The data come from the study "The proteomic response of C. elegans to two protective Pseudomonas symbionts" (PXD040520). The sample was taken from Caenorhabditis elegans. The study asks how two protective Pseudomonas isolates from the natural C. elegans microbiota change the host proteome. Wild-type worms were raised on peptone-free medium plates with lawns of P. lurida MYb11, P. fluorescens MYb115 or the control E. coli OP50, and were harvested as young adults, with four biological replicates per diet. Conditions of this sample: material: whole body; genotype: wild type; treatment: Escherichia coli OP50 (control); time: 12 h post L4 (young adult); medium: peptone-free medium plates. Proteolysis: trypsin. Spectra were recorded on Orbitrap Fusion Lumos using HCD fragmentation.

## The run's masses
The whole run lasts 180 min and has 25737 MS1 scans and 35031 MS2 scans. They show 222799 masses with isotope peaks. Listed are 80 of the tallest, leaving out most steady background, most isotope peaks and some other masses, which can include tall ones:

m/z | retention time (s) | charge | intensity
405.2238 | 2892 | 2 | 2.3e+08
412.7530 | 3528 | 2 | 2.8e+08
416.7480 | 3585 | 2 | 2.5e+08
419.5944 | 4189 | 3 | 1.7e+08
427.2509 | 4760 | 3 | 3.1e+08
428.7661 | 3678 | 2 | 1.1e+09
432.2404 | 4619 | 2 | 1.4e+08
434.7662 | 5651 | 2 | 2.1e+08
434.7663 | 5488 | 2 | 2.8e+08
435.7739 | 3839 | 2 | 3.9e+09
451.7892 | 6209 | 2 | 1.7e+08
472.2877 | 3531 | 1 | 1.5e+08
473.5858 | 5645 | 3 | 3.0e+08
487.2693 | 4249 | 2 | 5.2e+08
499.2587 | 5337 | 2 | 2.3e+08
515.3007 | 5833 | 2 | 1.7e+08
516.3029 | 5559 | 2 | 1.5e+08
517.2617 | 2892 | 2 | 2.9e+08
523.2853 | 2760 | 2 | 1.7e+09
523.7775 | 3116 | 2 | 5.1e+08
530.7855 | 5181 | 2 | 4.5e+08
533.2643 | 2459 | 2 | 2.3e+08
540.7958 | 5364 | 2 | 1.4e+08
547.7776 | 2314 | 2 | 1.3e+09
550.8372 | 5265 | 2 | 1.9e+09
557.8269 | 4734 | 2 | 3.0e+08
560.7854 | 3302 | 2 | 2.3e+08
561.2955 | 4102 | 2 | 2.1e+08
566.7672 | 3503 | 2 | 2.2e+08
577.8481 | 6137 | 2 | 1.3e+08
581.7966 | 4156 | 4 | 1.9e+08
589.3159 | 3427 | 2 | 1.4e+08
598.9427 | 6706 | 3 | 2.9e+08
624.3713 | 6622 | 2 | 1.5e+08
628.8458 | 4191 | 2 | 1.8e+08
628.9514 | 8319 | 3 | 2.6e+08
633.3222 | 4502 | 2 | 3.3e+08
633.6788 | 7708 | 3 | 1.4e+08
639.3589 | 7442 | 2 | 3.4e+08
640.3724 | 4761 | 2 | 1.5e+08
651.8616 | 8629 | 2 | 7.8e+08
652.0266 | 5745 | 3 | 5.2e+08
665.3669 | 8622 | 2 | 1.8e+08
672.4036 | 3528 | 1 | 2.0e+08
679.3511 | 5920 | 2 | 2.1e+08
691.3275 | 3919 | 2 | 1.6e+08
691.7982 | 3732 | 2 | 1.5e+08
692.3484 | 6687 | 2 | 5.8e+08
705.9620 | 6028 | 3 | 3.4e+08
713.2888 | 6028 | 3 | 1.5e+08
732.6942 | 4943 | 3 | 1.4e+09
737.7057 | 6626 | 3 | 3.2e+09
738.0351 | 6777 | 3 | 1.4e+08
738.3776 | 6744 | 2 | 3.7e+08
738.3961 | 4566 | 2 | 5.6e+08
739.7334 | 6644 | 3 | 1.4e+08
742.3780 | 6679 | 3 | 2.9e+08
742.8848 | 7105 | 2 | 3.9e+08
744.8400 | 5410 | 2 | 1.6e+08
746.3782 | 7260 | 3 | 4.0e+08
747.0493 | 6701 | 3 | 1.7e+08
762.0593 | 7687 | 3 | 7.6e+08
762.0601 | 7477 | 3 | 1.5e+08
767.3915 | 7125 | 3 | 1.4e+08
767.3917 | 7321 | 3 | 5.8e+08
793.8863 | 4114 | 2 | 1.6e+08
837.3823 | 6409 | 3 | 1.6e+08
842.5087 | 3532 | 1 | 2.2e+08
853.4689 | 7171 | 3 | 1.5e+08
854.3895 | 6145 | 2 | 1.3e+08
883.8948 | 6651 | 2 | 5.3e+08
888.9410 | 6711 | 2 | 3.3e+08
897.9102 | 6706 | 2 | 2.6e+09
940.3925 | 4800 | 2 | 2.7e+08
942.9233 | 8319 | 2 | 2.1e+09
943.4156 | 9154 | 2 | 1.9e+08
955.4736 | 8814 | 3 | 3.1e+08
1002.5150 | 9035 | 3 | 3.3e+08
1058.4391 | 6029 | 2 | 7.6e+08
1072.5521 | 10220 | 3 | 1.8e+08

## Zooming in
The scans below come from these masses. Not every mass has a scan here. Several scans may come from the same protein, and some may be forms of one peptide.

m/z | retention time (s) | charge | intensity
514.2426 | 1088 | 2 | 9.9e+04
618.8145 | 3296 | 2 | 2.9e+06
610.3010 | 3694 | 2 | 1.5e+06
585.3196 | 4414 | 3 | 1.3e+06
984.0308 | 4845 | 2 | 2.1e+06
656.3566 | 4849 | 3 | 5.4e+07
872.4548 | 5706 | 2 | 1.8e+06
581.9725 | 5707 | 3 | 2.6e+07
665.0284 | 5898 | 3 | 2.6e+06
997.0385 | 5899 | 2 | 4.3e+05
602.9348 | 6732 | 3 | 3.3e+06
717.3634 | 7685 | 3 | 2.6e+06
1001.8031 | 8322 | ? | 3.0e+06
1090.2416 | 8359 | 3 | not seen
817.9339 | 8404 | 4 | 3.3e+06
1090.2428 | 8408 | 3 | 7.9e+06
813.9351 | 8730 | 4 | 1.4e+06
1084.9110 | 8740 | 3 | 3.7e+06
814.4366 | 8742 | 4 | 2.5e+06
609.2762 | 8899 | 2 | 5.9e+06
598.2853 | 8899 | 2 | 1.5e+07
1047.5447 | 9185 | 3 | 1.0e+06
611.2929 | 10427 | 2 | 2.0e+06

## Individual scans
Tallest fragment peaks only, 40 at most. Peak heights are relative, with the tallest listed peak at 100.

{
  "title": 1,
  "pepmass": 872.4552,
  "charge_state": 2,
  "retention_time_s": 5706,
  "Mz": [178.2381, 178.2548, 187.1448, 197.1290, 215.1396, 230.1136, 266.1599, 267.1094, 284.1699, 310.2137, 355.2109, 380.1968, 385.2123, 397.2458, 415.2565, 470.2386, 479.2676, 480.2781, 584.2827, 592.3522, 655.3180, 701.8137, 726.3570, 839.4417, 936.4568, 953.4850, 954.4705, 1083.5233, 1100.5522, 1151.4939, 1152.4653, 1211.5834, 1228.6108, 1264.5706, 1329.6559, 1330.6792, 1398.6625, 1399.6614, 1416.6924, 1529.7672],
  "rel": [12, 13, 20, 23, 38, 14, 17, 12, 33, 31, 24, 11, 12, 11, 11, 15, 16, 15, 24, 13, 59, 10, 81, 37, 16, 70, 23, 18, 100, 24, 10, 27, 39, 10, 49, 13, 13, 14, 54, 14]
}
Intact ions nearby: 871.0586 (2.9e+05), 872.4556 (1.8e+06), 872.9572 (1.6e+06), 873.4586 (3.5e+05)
Annotation: [(284.1699, "y2 +HK"), (355.2109, "y3 +A"), (470.2386, "y4 +D"), (584.2827, "y5 +N"), (655.3180, "y6 +A"), (726.3570, "y7 +A"), (839.4417, "y8 +L"), (953.4850, "y9 +N"), (1100.5522, "y10 +F"), (1228.6108, "y11 +Q"), (1329.6559, "y12 +T"), (1416.6924, "y13 +S"), (1529.7672, "y14 +L"), (215.1396, "b2 +LT"), (415.2565, "b4 +LS"), (266.1599, "y2-H2O"), (936.4568, "y9-NH3"), (1083.5233, "y10-NH3"), (1211.5834, "y11-NH3"), (1399.6614, "y13-NH3"), (197.1290, "b2-H2O"), (310.2137, "b3-H2O"), (397.2458, "b4-H2O"), (187.1448, "a2"), (230.1136, "int TQ")]
Candidate peptides:
1) LTLSTQFNLAANDAHK, high
Protein: Probable voltage-dependent anion-selective channel (vdac-1, Q21752)

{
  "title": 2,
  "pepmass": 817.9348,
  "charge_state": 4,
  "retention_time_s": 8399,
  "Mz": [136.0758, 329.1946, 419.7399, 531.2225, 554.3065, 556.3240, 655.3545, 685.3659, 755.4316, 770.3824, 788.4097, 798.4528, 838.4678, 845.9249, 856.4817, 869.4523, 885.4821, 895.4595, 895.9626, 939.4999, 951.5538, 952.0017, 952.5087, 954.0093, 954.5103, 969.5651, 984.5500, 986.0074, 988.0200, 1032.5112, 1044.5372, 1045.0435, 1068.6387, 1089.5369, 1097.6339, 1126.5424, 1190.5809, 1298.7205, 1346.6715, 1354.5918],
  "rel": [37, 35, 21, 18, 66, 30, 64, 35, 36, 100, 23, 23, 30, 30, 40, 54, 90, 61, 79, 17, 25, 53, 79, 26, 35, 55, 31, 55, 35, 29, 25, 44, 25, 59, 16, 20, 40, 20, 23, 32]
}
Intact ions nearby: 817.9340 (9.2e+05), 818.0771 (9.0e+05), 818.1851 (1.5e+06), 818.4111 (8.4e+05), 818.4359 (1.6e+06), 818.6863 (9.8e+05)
Annotation: [(329.1946, "y3 +GPR"), (554.3065, "y5 +PQ"), (655.3545, "y6 +T"), (770.3824, "y7 +D"), (869.4523, "y8 +V"), (1032.5112, "y9 +Y"), (1089.5369, "y10 +G"), (1190.5809, "y11 +T"), (1346.6715, "y13 +GV"), (986.0074, "y19^2"), (755.4316, "b7"), (856.4817, "b8 +T"), (969.5651, "b9 +I"), (1068.6387, "b10 +V"), (1298.7205, "b12 +ET"), (954.0093, "y19-CH4SO^2"), (838.4678, "b8-H2O"), (419.7399, "b8-H2O^2"), (951.5538, "b9-H2O"), (136.0758, "imm. Y"), (954.5103, "y19-CH4SO^2 isotope")]
Candidate peptides:
1) KEVVEAVTIVETPPM[Oxidation]VIAGVTGYVDTPQGPR, fairly high
Protein: Large ribosomal subunit protein uL3 (rpl-3, P50880)

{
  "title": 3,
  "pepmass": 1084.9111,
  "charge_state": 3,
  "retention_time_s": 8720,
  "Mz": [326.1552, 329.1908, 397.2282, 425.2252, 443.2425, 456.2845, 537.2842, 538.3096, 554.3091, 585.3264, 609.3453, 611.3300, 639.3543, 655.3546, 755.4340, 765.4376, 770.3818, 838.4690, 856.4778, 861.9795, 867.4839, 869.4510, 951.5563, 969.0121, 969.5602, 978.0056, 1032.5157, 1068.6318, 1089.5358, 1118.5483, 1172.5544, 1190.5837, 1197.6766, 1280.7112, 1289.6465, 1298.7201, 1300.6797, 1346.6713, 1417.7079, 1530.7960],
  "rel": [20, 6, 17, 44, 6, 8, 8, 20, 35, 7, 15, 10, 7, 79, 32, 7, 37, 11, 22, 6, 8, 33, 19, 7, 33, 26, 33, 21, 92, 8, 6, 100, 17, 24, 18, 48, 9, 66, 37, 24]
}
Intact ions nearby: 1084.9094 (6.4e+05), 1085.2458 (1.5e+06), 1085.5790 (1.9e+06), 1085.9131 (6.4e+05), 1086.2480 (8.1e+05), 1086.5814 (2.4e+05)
Against scan 2, the neutral mass is about 16.00 Da lighter. The peaks in common include scan 2's y5, y6, y7, y8, y9, y10, y11 and y13. Moved by the same mass, divided by the ion's charge: that scan's y19^2 to 978.0056.
Annotation: [(329.1908, "y3 +GPR"), (554.3091, "y5 +PQ"), (655.3546, "y6 +T"), (770.3818, "y7 +D"), (869.4510, "y8 +V"), (1032.5157, "y9 +Y"), (1089.5358, "y10 +G"), (1190.5837, "y11 +T"), (1289.6465, "y12 +V"), (1346.6713, "y13 +G"), (1417.7079, "y14 +A"), (1530.7960, "y15 +I"), (978.0056, "y19^2"), (456.2845, "b4"), (585.3264, "b5 +E"), (755.4340, "b7 +AV"), (856.4778, "b8 +T"), (969.5602, "b9 +I"), (1068.6318, "b10 +V"), (1197.6766, "b11 +E"), (1298.7201, "b12 +T"), (861.9795, "b16^2"), (537.2842, "y5-NH3"), (969.0121, "y19-H2O^2"), (838.4690, "b8-H2O"), (951.5563, "b9-H2O"), (1280.7112, "b12-H2O"), (326.1552, "int PPM"), (425.2252, "int PPMV"), (538.3096, "int PPMVI"), (609.3453, "int PPMVIA")]
Candidate peptides:
1) KEVVEAVTIVETPPMVIAGVTGYVDTPQGPR, high
Protein: Large ribosomal subunit protein uL3 (rpl-3, P50880)

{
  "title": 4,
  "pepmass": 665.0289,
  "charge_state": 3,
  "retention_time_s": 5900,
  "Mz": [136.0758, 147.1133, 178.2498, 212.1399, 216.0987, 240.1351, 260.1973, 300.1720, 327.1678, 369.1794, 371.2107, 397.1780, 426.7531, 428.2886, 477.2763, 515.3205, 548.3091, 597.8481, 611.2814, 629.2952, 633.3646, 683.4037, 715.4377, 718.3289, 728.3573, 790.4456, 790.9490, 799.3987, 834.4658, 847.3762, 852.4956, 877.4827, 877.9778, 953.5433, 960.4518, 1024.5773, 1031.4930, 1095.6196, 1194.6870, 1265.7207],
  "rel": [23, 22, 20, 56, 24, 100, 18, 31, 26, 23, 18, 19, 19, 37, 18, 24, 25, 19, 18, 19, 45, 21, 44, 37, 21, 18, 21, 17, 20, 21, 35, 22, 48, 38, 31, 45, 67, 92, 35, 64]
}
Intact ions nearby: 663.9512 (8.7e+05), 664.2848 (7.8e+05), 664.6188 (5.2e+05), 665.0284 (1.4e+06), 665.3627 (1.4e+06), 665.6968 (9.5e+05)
Annotation: [(147.1133, "y1 +K"), (260.1973, "y2 +L"), (428.2886, "y4 +PA"), (515.3205, "y5 +S"), (715.4377, "y7 +SL"), (852.4956, "y8 +H"), (426.7531, "y8^2"), (953.5433, "y9 +T"), (477.2763, "y9^2"), (1024.5773, "y10 +A"), (1095.6196, "y11 +A"), (548.3091, "y11^2"), (1194.6870, "y12 +V"), (597.8481, "y12^2"), (1265.7207, "y13 +A"), (633.3646, "y13^2"), (790.4456, "y16^2 +SQV"), (877.4827, "y18^2 +SS"), (240.1351, "b2 +[Delta:H(2)C(2)]-VN"), (327.1678, "b3 +S"), (629.2952, "b6 +SSQ"), (728.3573, "b7 +V"), (799.3987, "b8 +A"), (611.2814, "b6-H2O"), (212.1399, "a2"), (216.0987, "int SQ"), (790.9490, "y16^2 isotope")]
Candidate peptides:
1) [Delta:H(2)C(2)]-VNSSSQVAVAATHSLSPALK, fairly high
Protein: Probable voltage-dependent anion-selective channel (vdac-1, Q21752)

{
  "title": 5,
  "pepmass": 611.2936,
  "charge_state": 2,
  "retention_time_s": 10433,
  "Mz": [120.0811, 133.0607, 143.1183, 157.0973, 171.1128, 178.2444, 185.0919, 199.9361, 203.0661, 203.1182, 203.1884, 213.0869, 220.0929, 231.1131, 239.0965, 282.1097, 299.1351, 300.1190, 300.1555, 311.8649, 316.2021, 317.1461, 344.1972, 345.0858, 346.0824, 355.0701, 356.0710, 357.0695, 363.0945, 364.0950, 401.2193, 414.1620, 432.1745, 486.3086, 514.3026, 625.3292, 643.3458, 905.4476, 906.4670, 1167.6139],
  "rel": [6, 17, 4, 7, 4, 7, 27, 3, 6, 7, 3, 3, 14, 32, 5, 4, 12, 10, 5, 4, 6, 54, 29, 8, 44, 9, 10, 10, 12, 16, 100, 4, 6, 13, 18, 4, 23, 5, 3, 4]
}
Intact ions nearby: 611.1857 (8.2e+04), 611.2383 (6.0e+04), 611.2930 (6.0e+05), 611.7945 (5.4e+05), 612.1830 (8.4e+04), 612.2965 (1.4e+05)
Annotation: [(133.0607, "y1 +N"), (220.0929, "y2 +S"), (317.1461, "y3 +P"), (432.1745, "y4 +D"), (231.1131, "b2 +[Delta:H(2)C(2)]-FG"), (344.1972, "b3 +L"), (401.2193, "b4 +G"), (514.3026, "b5 +L"), (643.3458, "b6 +E"), (905.4476, "b8 +FD"), (203.0661, "y2-NH3"), (299.1351, "y3-H2O"), (300.1190, "y3-NH3"), (414.1620, "y4-H2O"), (625.3292, "b6-H2O"), (203.1182, "a2"), (316.2021, "a3"), (486.3086, "a5"), (143.1183, "int GL-CO"), (157.0973, "int PS-CO"), (171.1128, "int GL"), (185.0919, "int PS"), (213.0869, "int DP"), (300.1555, "int GLE"), (120.0811, "imm. F")]
Candidate peptides:
1) [Delta:H(2)C(2)]-FGLGLEFDPSN, fairly high
Protein: Probable voltage-dependent anion-selective channel (vdac-1, Q21752)

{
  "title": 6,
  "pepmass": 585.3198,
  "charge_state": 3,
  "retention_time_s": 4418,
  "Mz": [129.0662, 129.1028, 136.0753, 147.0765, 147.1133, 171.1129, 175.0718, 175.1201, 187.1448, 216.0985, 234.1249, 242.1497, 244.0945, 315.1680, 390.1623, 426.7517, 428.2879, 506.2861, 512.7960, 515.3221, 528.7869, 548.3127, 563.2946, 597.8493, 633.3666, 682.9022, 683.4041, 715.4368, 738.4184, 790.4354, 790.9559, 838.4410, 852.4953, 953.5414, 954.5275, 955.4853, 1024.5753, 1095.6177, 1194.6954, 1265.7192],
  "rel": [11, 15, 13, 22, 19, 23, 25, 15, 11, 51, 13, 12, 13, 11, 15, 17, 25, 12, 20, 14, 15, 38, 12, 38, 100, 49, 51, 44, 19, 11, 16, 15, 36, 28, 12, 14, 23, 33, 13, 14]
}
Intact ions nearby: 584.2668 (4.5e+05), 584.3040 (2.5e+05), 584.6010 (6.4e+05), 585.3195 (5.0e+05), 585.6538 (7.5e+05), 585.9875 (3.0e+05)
Compared with scan 4, this peptide measures about 239.13 Da lighter. Shared peaks include scan 4's y9, y10, y11, y11^2, y12, y12^2, y13 and y13^2. Moved by the same mass: that scan's b6 to 390.1623 (b4 here).
Annotation: [(147.1133, "y1 +K"), (428.2879, "y4 +PAL"), (515.3221, "y5 +S"), (715.4368, "y7 +SL"), (852.4953, "y8 +H"), (426.7517, "y8^2"), (953.5414, "y9 +T"), (1024.5753, "y10 +A"), (512.7960, "y10^2"), (1095.6177, "y11 +A"), (548.3127, "y11^2"), (1194.6954, "y12 +V"), (597.8493, "y12^2"), (1265.7192, "y13 +A"), (633.3666, "y13^2"), (682.9022, "y14^2 +V"), (175.0718, "b2 +SS"), (390.1623, "b4 +SQ"), (129.1028, "y1-H2O"), (738.4184, "y15-NH3^2"), (244.0945, "b3-H2O"), (147.0765, "a2"), (171.1129, "int VA"), (216.0985, "int SQ"), (242.1497, "int AVA"), (315.1680, "int SQV"), (683.4041, "y14^2 isotope")]
Candidate peptides:
1) SSSQVAVAATHSLSPALK, high
Protein: Probable voltage-dependent anion-selective channel (vdac-1, Q21752)

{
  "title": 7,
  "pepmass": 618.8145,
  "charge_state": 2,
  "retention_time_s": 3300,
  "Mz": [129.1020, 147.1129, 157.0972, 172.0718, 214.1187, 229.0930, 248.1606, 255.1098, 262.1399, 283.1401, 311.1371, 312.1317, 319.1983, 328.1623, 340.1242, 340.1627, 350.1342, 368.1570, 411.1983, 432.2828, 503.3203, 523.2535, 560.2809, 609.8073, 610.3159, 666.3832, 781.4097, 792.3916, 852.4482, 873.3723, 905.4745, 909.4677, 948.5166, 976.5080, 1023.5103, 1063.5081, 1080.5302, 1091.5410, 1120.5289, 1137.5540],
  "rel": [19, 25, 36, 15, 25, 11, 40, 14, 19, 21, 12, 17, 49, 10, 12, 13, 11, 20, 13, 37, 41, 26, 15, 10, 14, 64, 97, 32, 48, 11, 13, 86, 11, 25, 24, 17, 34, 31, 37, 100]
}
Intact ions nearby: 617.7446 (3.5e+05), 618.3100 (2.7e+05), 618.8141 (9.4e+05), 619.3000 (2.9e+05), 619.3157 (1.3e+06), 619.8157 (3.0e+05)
Annotation: [(147.1129, "y1 +K"), (248.1606, "y2 +T"), (319.1983, "y3 +A"), (432.2828, "y4 +L"), (503.3203, "y5 +A"), (666.3832, "y6 +Y"), (781.4097, "y7 +D"), (852.4482, "y8 +A"), (909.4677, "y9 +G"), (1023.5103, "y10 +N"), (1080.5302, "y11 +G"), (1137.5540, "y12 +G"), (157.0972, "b2 +VG"), (214.1187, "b3 +G"), (328.1623, "b4 +N"), (1063.5081, "y11-NH3"), (1120.5289, "y12-NH3"), (560.2809, "y12-H2O^2"), (311.1371, "b4-NH3"), (368.1570, "b5-NH3"), (129.1020, "a2"), (609.8073, "precursor-H2O^2"), (172.0718, "int GN"), (229.0930, "int GGN"), (350.1342, "int ADY")]
Candidate peptides:
1) VGGNGADYALATK, high
Protein: Probable voltage-dependent anion-selective channel (vdac-1, Q21752)

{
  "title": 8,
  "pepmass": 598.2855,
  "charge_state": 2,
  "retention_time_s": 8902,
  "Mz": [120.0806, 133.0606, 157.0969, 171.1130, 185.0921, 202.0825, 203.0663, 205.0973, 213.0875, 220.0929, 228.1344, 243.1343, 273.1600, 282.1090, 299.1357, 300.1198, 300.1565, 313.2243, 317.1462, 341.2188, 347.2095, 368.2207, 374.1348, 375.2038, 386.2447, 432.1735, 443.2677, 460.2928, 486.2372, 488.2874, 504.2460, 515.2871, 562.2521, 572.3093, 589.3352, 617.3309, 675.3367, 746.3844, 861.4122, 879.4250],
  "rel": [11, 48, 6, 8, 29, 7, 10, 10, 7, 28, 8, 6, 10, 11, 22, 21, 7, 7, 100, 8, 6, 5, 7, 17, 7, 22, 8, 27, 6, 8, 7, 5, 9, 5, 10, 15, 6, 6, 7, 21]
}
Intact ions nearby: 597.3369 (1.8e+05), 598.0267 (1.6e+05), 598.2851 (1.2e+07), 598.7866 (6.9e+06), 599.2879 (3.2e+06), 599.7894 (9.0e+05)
Relative to scan 5, the neutral mass is about 26.02 Da lighter. The peaks in common include scan 5's y1, y2, y3 and y4. Moved by the same mass: scan 5's b2 to 205.0973, b4 to 375.2038, b5 to 488.2874, b6 to 617.3309, b8 to 879.4250.
Annotation: [(133.0606, "y1 +N"), (220.0929, "y2 +S"), (317.1462, "y3 +P"), (432.1735, "y4 +D"), (205.0973, "b2 +FG"), (375.2038, "b4 +LG"), (488.2874, "b5 +L"), (617.3309, "b6 +E"), (879.4250, "b8 +FD"), (202.0825, "y2-H2O"), (203.0663, "y2-NH3"), (299.1357, "y3-H2O"), (300.1198, "y3-NH3"), (746.3844, "b7-H2O"), (861.4122, "b8-H2O"), (347.2095, "a4"), (460.2928, "a5"), (589.3352, "a6"), (157.0969, "int PS-CO"), (171.1130, "int GL"), (185.0921, "int PS"), (213.0875, "int DP"), (228.1344, "int GLG"), (243.1343, "int LE"), (300.1565, "int GLE"), (341.2188, "int GLGL"), (120.0806, "imm. F")]
Candidate peptides:
1) FGLGLEFDPSN, high
Protein: Probable voltage-dependent anion-selective channel (vdac-1, Q21752)

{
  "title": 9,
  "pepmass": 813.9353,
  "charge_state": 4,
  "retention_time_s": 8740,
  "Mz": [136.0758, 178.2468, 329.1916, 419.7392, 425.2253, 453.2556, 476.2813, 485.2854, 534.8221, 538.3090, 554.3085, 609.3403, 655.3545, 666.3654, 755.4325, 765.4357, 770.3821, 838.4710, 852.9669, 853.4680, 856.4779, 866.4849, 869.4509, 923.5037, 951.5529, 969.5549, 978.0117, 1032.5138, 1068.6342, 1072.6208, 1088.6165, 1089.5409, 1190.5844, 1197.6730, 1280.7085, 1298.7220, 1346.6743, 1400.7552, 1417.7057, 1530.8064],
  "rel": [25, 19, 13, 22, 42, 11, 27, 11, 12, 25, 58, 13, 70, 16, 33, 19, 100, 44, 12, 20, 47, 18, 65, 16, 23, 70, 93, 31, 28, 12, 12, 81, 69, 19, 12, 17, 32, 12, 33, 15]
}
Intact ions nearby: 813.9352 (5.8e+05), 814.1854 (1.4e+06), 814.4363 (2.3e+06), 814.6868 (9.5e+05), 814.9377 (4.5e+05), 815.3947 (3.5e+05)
Same neutral mass as scan 3, in a different charge state and at about the same time. Shared peaks include scan 3's y8, y9, y10, y11, y13, y14, y15 and y19^2.
Annotation: [(329.1916, "y3 +GPR"), (554.3085, "y5 +PQ"), (655.3545, "y6 +T"), (770.3821, "y7 +D"), (869.4509, "y8 +V"), (1032.5138, "y9 +Y"), (1089.5409, "y10 +G"), (1190.5844, "y11 +T"), (1346.6743, "y13 +GV"), (1417.7057, "y14 +A"), (1530.8064, "y15 +I"), (978.0117, "y19^2"), (755.4325, "b7"), (856.4779, "b8 +T"), (969.5549, "b9 +I"), (485.2854, "b9^2"), (1068.6342, "b10 +V"), (534.8221, "b10^2"), (1197.6730, "b11 +E"), (1298.7220, "b12 +T"), (838.4710, "b8-H2O"), (419.7392, "b8-H2O^2"), (951.5529, "b9-H2O"), (476.2813, "b9-H2O^2"), (1280.7085, "b12-H2O"), (852.9669, "b16-H2O^2"), (853.4680, "b16-NH3^2"), (425.2253, "int PPMV"), (538.3090, "int PPMVI"), (136.0758, "imm. Y")]
Candidate peptides:
1) KEVVEAVTIVETPPMVIAGVTGYVDTPQGPR, high
Protein: Large ribosomal subunit protein uL3 (rpl-3, P50880)

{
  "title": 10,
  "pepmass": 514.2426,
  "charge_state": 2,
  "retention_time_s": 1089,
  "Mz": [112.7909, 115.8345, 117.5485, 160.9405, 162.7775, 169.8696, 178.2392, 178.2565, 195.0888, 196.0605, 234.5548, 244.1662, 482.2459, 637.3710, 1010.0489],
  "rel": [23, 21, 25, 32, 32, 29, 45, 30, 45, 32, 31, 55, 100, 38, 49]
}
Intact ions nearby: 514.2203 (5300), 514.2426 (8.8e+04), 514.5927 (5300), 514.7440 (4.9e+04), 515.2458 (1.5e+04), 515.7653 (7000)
Annotation: [(244.1662, "y2 +PK"), (195.0888, "b2 +HG"), (482.2459, "precursor-CH4SO^2")]
Candidate peptides:
1) HGHM[Oxidation]GFTPK, low
Protein: Large ribosomal subunit protein uL3 (rpl-3, P50880), if the peptide is right

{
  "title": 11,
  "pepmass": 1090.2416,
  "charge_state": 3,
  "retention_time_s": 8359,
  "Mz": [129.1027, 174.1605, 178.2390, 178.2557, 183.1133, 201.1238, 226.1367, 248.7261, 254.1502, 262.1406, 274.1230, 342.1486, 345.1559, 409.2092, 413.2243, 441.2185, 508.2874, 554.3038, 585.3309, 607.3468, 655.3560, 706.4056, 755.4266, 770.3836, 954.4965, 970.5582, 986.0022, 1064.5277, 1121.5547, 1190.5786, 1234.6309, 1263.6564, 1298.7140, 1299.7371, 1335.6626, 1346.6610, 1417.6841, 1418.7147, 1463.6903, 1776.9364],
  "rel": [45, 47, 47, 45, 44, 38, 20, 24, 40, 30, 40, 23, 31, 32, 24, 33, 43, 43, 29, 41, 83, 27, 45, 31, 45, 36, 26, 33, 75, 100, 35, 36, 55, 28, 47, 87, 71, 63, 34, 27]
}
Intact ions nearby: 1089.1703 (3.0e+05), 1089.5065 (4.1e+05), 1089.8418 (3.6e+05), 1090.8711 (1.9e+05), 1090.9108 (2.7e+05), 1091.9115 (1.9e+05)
Same neutral mass as scan 2, at another charge. Shared peaks include scan 2's b7, b12, y5, y6, y7, y11, y13 and y19^2.
Annotation: [(554.3038, "y5"), (655.3560, "y6 +T"), (770.3836, "y7 +D"), (1190.5786, "y11"), (1346.6610, "y13 +GV"), (1417.6841, "y14 +A"), (986.0022, "y19^2"), (585.3309, "b5"), (755.4266, "b7 +AV"), (1298.7140, "b12"), (342.1486, "int PPM[Oxidation]"), (441.2185, "int PPM[Oxidation]V")]
Candidate peptides:
1) KEVVEAVTIVETPPM[Oxidation]VIAGVTGYVDTPQGPR, fairly high
Protein: Large ribosomal subunit protein uL3 (rpl-3, P50880)

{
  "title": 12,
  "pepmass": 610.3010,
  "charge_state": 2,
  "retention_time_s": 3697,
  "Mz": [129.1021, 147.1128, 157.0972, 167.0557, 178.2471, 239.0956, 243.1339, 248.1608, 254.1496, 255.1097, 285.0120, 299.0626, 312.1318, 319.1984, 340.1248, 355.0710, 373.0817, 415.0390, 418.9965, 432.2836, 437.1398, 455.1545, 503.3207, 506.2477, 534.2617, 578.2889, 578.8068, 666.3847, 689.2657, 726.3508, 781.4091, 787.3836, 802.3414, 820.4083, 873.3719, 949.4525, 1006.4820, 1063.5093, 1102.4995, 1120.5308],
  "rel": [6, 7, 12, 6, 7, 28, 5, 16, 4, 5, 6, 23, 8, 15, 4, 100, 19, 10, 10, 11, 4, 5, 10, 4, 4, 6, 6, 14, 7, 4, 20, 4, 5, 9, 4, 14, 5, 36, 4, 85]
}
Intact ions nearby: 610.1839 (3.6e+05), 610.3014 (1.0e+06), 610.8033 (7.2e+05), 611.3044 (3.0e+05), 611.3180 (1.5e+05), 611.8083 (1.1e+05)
Relative to scan 7, this peptide measures about 17.03 Da lighter. Recurring here: scan 7's b2, y1, y2, y3, y4, y5, y6 and y7. Moved by the same mass: scan 7's y10 to 1006.4820, y11 to 1063.5093, y12 to 1120.5308.
Annotation: [(147.1128, "y1 +K"), (248.1608, "y2 +T"), (319.1984, "y3 +A"), (432.2836, "y4 +L"), (503.3207, "y5 +A"), (666.3847, "y6 +Y"), (781.4091, "y7 +D"), (1006.4820, "y10 +N[Ammonia-loss]GA"), (1063.5093, "y11 +G"), (1120.5308, "y12 +G"), (157.0972, "b2 +VG"), (129.1021, "a2")]
Candidate peptides:
1) VGGN[Ammonia-loss]GADYALATK, medium
Protein: Probable voltage-dependent anion-selective channel (vdac-1, Q21752), if the peptide is right

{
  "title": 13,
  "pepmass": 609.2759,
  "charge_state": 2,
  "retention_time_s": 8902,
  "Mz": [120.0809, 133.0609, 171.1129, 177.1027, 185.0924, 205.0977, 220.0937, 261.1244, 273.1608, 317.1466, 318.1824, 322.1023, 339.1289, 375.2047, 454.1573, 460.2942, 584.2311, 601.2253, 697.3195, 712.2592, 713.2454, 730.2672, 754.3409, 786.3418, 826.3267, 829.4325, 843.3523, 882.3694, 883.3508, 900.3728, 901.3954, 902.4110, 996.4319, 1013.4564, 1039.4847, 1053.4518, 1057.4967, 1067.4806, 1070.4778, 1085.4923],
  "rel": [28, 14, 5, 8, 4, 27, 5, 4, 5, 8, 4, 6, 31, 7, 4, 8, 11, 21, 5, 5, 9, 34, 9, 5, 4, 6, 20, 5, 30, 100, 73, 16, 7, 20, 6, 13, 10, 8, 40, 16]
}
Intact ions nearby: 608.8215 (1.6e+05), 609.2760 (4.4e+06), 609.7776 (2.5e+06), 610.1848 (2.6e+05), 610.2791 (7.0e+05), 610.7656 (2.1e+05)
Relative to scan 8, the neutral mass is about 21.98 Da heavier. The peaks in common include scan 8's b2, b4, y1, y2 and y3. Moved by the same mass: that scan's y4 to 454.1573.
Annotation: [(133.0609, "y1 +N"), (220.0937, "y2 +S"), (317.1466, "y3 +P"), (454.1573, "y4 +D[Cation:Na]"), (601.2253, "y5 +F"), (730.2672, "y6 +E"), (843.3523, "y7 +L"), (900.3728, "y8 +G"), (1013.4564, "y9 +L"), (1070.4778, "y10 +G"), (205.0977, "b2 +FG"), (318.1824, "b3 +L"), (375.2047, "b4 +G"), (1085.4923, "b10"), (712.2592, "y6-H2O"), (713.2454, "y6-NH3"), (826.3267, "y7-NH3"), (882.3694, "y8-H2O"), (883.3508, "y8-NH3"), (996.4319, "y9-NH3"), (1053.4518, "y10-NH3"), (1067.4806, "b10-H2O"), (177.1027, "a2"), (1057.4967, "a10"), (171.1129, "int GL"), (185.0924, "int PS"), (322.1023, "int D[Cation:Na]PS"), (120.0809, "imm. F")]
Candidate peptides:
1) FGLGLEFDPSN and a sodium ion in place of a proton (+21.982 Da), position not fixed by the fragments, fairly high
Protein: Probable voltage-dependent anion-selective channel (vdac-1, Q21752)

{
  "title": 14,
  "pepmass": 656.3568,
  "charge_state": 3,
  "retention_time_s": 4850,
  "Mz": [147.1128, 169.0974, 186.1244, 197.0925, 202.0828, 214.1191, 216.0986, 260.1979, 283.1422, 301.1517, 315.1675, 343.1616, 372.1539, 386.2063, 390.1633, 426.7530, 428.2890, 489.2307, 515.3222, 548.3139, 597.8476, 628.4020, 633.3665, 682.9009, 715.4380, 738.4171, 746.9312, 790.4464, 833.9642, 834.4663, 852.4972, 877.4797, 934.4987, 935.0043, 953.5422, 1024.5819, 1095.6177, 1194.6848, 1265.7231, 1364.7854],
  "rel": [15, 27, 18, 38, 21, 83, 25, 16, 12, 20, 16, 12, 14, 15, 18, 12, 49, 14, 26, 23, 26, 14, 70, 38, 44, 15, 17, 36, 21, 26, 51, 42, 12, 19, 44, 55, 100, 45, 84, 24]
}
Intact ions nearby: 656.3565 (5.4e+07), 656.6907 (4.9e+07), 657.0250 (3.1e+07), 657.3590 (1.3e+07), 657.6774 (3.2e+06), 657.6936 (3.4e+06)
Compared with scan 4, the neutral mass is about 26.02 Da lighter. Shared peaks include that scan's y11, y11^2, y12, y12^2, y13, y13^2, y16^2 and y18^2. Shifted by that mass: scan 4's b2 to 214.1191, b3 to 301.1517.
Annotation: [(147.1128, "y1 +K"), (260.1979, "y2 +L"), (428.2890, "y4 +PA"), (515.3222, "y5 +S"), (628.4020, "y6 +L"), (715.4380, "y7 +S"), (852.4972, "y8 +H"), (426.7530, "y8^2"), (953.5422, "y9 +T"), (1024.5819, "y10 +A"), (1095.6177, "y11 +A"), (548.3139, "y11^2"), (1194.6848, "y12 +V"), (597.8476, "y12^2"), (1265.7231, "y13 +A"), (633.3665, "y13^2"), (1364.7854, "y14 +V"), (682.9009, "y14^2"), (746.9312, "y15^2 +Q"), (790.4464, "y16^2 +S"), (833.9642, "y17^2 +S"), (877.4797, "y18^2 +S"), (934.4987, "y19^2 +N"), (214.1191, "b2 +VN"), (301.1517, "b3 +S"), (738.4171, "y15-NH3^2"), (197.0925, "b2-NH3"), (283.1422, "b3-H2O"), (186.1244, "a2"), (169.0974, "int PA"), (202.0828, "int NS"), (216.0986, "int SQ"), (315.1675, "int SQV"), (386.2063, "int SQVA"), (390.1633, "int SSSQ"), (834.4663, "y17^2 isotope"), (935.0043, "y19^2 isotope")]
Candidate peptides:
1) VNSSSQVAVAATHSLSPALK, high
Protein: Probable voltage-dependent anion-selective channel (vdac-1, Q21752)

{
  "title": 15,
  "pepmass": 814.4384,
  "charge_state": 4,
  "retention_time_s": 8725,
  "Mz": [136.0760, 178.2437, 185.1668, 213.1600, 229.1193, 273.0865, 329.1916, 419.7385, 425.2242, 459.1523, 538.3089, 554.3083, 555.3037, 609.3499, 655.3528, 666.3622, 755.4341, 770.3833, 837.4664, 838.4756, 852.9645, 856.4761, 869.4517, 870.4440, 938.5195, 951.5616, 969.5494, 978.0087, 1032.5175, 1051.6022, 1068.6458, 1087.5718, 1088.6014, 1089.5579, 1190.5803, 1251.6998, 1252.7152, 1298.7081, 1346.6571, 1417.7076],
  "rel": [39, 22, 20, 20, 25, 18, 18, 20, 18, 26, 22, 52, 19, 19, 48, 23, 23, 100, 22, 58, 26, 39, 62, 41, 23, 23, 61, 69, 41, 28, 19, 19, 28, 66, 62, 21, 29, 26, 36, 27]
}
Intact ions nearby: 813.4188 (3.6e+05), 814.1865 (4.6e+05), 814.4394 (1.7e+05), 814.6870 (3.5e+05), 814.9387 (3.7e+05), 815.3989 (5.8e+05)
Annotation: [(329.1916, "y3 +GPR"), (554.3083, "y5 +PQ"), (655.3528, "y6 +T"), (770.3833, "y7 +D"), (869.4517, "y8 +V"), (1032.5175, "y9 +Y"), (1190.5803, "y11 +TG"), (1346.6571, "y13 +GV"), (1417.7076, "y14 +A"), (978.0087, "y19^2"), (755.4341, "b7"), (856.4761, "b8 +T"), (969.5494, "b9 +I"), (1068.6458, "b10 +V"), (1298.7081, "b12 +ET"), (838.4756, "b8-H2O"), (419.7385, "b8-H2O^2"), (951.5616, "b9-H2O"), (1051.6022, "b10-NH3"), (852.9645, "b16-H2O^2"), (185.1668, "int IV-CO"), (213.1600, "int IV"), (229.1193, "int EV"), (425.2242, "int PPMV"), (538.3089, "int PPMVI"), (136.0760, "imm. Y")]
Candidate peptides:
1) KEVVEAVTIVETPPMVIAGVTGYVDTPQGPR isolated at M+2, fairly high
Protein: Large ribosomal subunit protein uL3 (rpl-3, P50880)

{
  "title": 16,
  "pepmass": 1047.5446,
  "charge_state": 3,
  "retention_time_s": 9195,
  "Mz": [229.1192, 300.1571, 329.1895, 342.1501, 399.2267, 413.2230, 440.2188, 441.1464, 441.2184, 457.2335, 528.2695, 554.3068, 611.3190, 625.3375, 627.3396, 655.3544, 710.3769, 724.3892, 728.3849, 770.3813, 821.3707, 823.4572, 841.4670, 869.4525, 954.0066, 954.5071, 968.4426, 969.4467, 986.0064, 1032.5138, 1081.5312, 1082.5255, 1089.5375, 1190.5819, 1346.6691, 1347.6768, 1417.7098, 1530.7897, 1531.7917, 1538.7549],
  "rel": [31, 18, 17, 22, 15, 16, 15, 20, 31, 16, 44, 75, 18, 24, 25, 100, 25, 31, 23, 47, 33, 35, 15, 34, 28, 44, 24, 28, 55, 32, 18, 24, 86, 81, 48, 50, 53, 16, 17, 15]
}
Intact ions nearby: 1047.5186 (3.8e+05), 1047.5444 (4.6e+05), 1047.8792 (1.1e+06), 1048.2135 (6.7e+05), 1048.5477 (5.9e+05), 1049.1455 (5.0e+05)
Relative to scan 11, this peptide measures about 128.09 Da lighter. The peaks in common include that scan's y5, y6, y7, y11, y13, y14 and y19^2. Moved by the same mass: that scan's b5 to 457.2335 (b4 here), b7 to 627.3396 (b6 here).
Annotation: [(554.3068, "y5"), (655.3544, "y6 +T"), (770.3813, "y7 +D"), (869.4525, "y8 +V"), (1032.5138, "y9 +Y"), (1089.5375, "y10 +G"), (1190.5819, "y11 +T"), (1346.6691, "y13 +GV"), (1417.7098, "y14 +A"), (1530.7897, "y15 +I"), (986.0064, "y19^2"), (229.1192, "b2 +EV"), (457.2335, "b4 +VE"), (528.2695, "b5 +A"), (627.3396, "b6 +V"), (728.3849, "b7 +T"), (841.4670, "b8 +I"), (954.0066, "y19-CH4SO^2"), (710.3769, "b7-H2O"), (823.4572, "b8-H2O"), (300.1571, "int VEA"), (342.1501, "int PPM[Oxidation]"), (399.2267, "int VVEA"), (441.2184, "int PPM[Oxidation]V"), (625.3375, "int PPM[Oxidation]VIA"), (954.5071, "y19-CH4SO^2 isotope"), (1347.6768, "y13 isotope"), (1531.7917, "y15 isotope")]
Candidate peptides:
1) EVVEAVTIVETPPM[Oxidation]VIAGVTGYVDTPQGPR, high
Protein: Large ribosomal subunit protein uL3 (rpl-3, P50880)

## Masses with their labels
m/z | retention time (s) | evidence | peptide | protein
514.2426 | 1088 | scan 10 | HGHM[Oxidation]GFTPK (uncertain) | rpl-3, if the peptide is right
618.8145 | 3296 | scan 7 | VGGNGADYALATK | vdac-1
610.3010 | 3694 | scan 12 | VGGN[Ammonia-loss]GADYALATK (uncertain) | vdac-1, if the peptide is right
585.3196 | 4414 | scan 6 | SSSQVAVAATHSLSPALK | vdac-1
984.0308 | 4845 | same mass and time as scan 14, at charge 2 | VNSSSQVAVAATHSLSPALK | vdac-1
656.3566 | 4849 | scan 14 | VNSSSQVAVAATHSLSPALK | vdac-1
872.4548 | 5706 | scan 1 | LTLSTQFNLAANDAHK | vdac-1
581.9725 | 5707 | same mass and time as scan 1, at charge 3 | LTLSTQFNLAANDAHK | vdac-1
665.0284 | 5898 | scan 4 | [Delta:H(2)C(2)]-VNSSSQVAVAATHSLSPALK | vdac-1
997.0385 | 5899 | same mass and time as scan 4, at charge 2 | [Delta:H(2)C(2)]-VNSSSQVAVAATHSLSPALK | vdac-1
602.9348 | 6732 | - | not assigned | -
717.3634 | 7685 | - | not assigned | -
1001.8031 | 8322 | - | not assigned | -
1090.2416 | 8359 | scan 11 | KEVVEAVTIVETPPM[Oxidation]VIAGVTGYVDTPQGPR | rpl-3
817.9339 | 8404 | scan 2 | KEVVEAVTIVETPPM[Oxidation]VIAGVTGYVDTPQGPR | rpl-3
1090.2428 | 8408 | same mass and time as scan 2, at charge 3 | KEVVEAVTIVETPPM[Oxidation]VIAGVTGYVDTPQGPR | rpl-3
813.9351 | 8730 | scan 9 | KEVVEAVTIVETPPMVIAGVTGYVDTPQGPR | rpl-3
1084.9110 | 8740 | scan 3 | KEVVEAVTIVETPPMVIAGVTGYVDTPQGPR | rpl-3
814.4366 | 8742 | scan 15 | KEVVEAVTIVETPPMVIAGVTGYVDTPQGPR isolated at M+2 | rpl-3
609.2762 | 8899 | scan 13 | FGLGLEFDPSN plus a sodium ion in place of a proton (+21.982 Da), site not determined | vdac-1
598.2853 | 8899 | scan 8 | FGLGLEFDPSN | vdac-1
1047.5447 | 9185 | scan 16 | EVVEAVTIVETPPM[Oxidation]VIAGVTGYVDTPQGPR | rpl-3
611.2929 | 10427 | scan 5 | [Delta:H(2)C(2)]-FGLGLEFDPSN | vdac-1

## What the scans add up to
- Scans 1, 4, 5, 6, 7, 8, 13 and 14: 5 peptides of Probable voltage-dependent anion-selective channel (vdac-1, Q21752). These scans cover residues 212-224 and 237-283 of its 283 residues. Scan 12 may belong here too.
- Scans 2, 3, 9, 11, 15 and 16: 2 peptides of Large ribosomal subunit protein uL3 (rpl-3, P50880). These scans cover residues 70-100 of its 401 residues. Scan 10 may belong here too.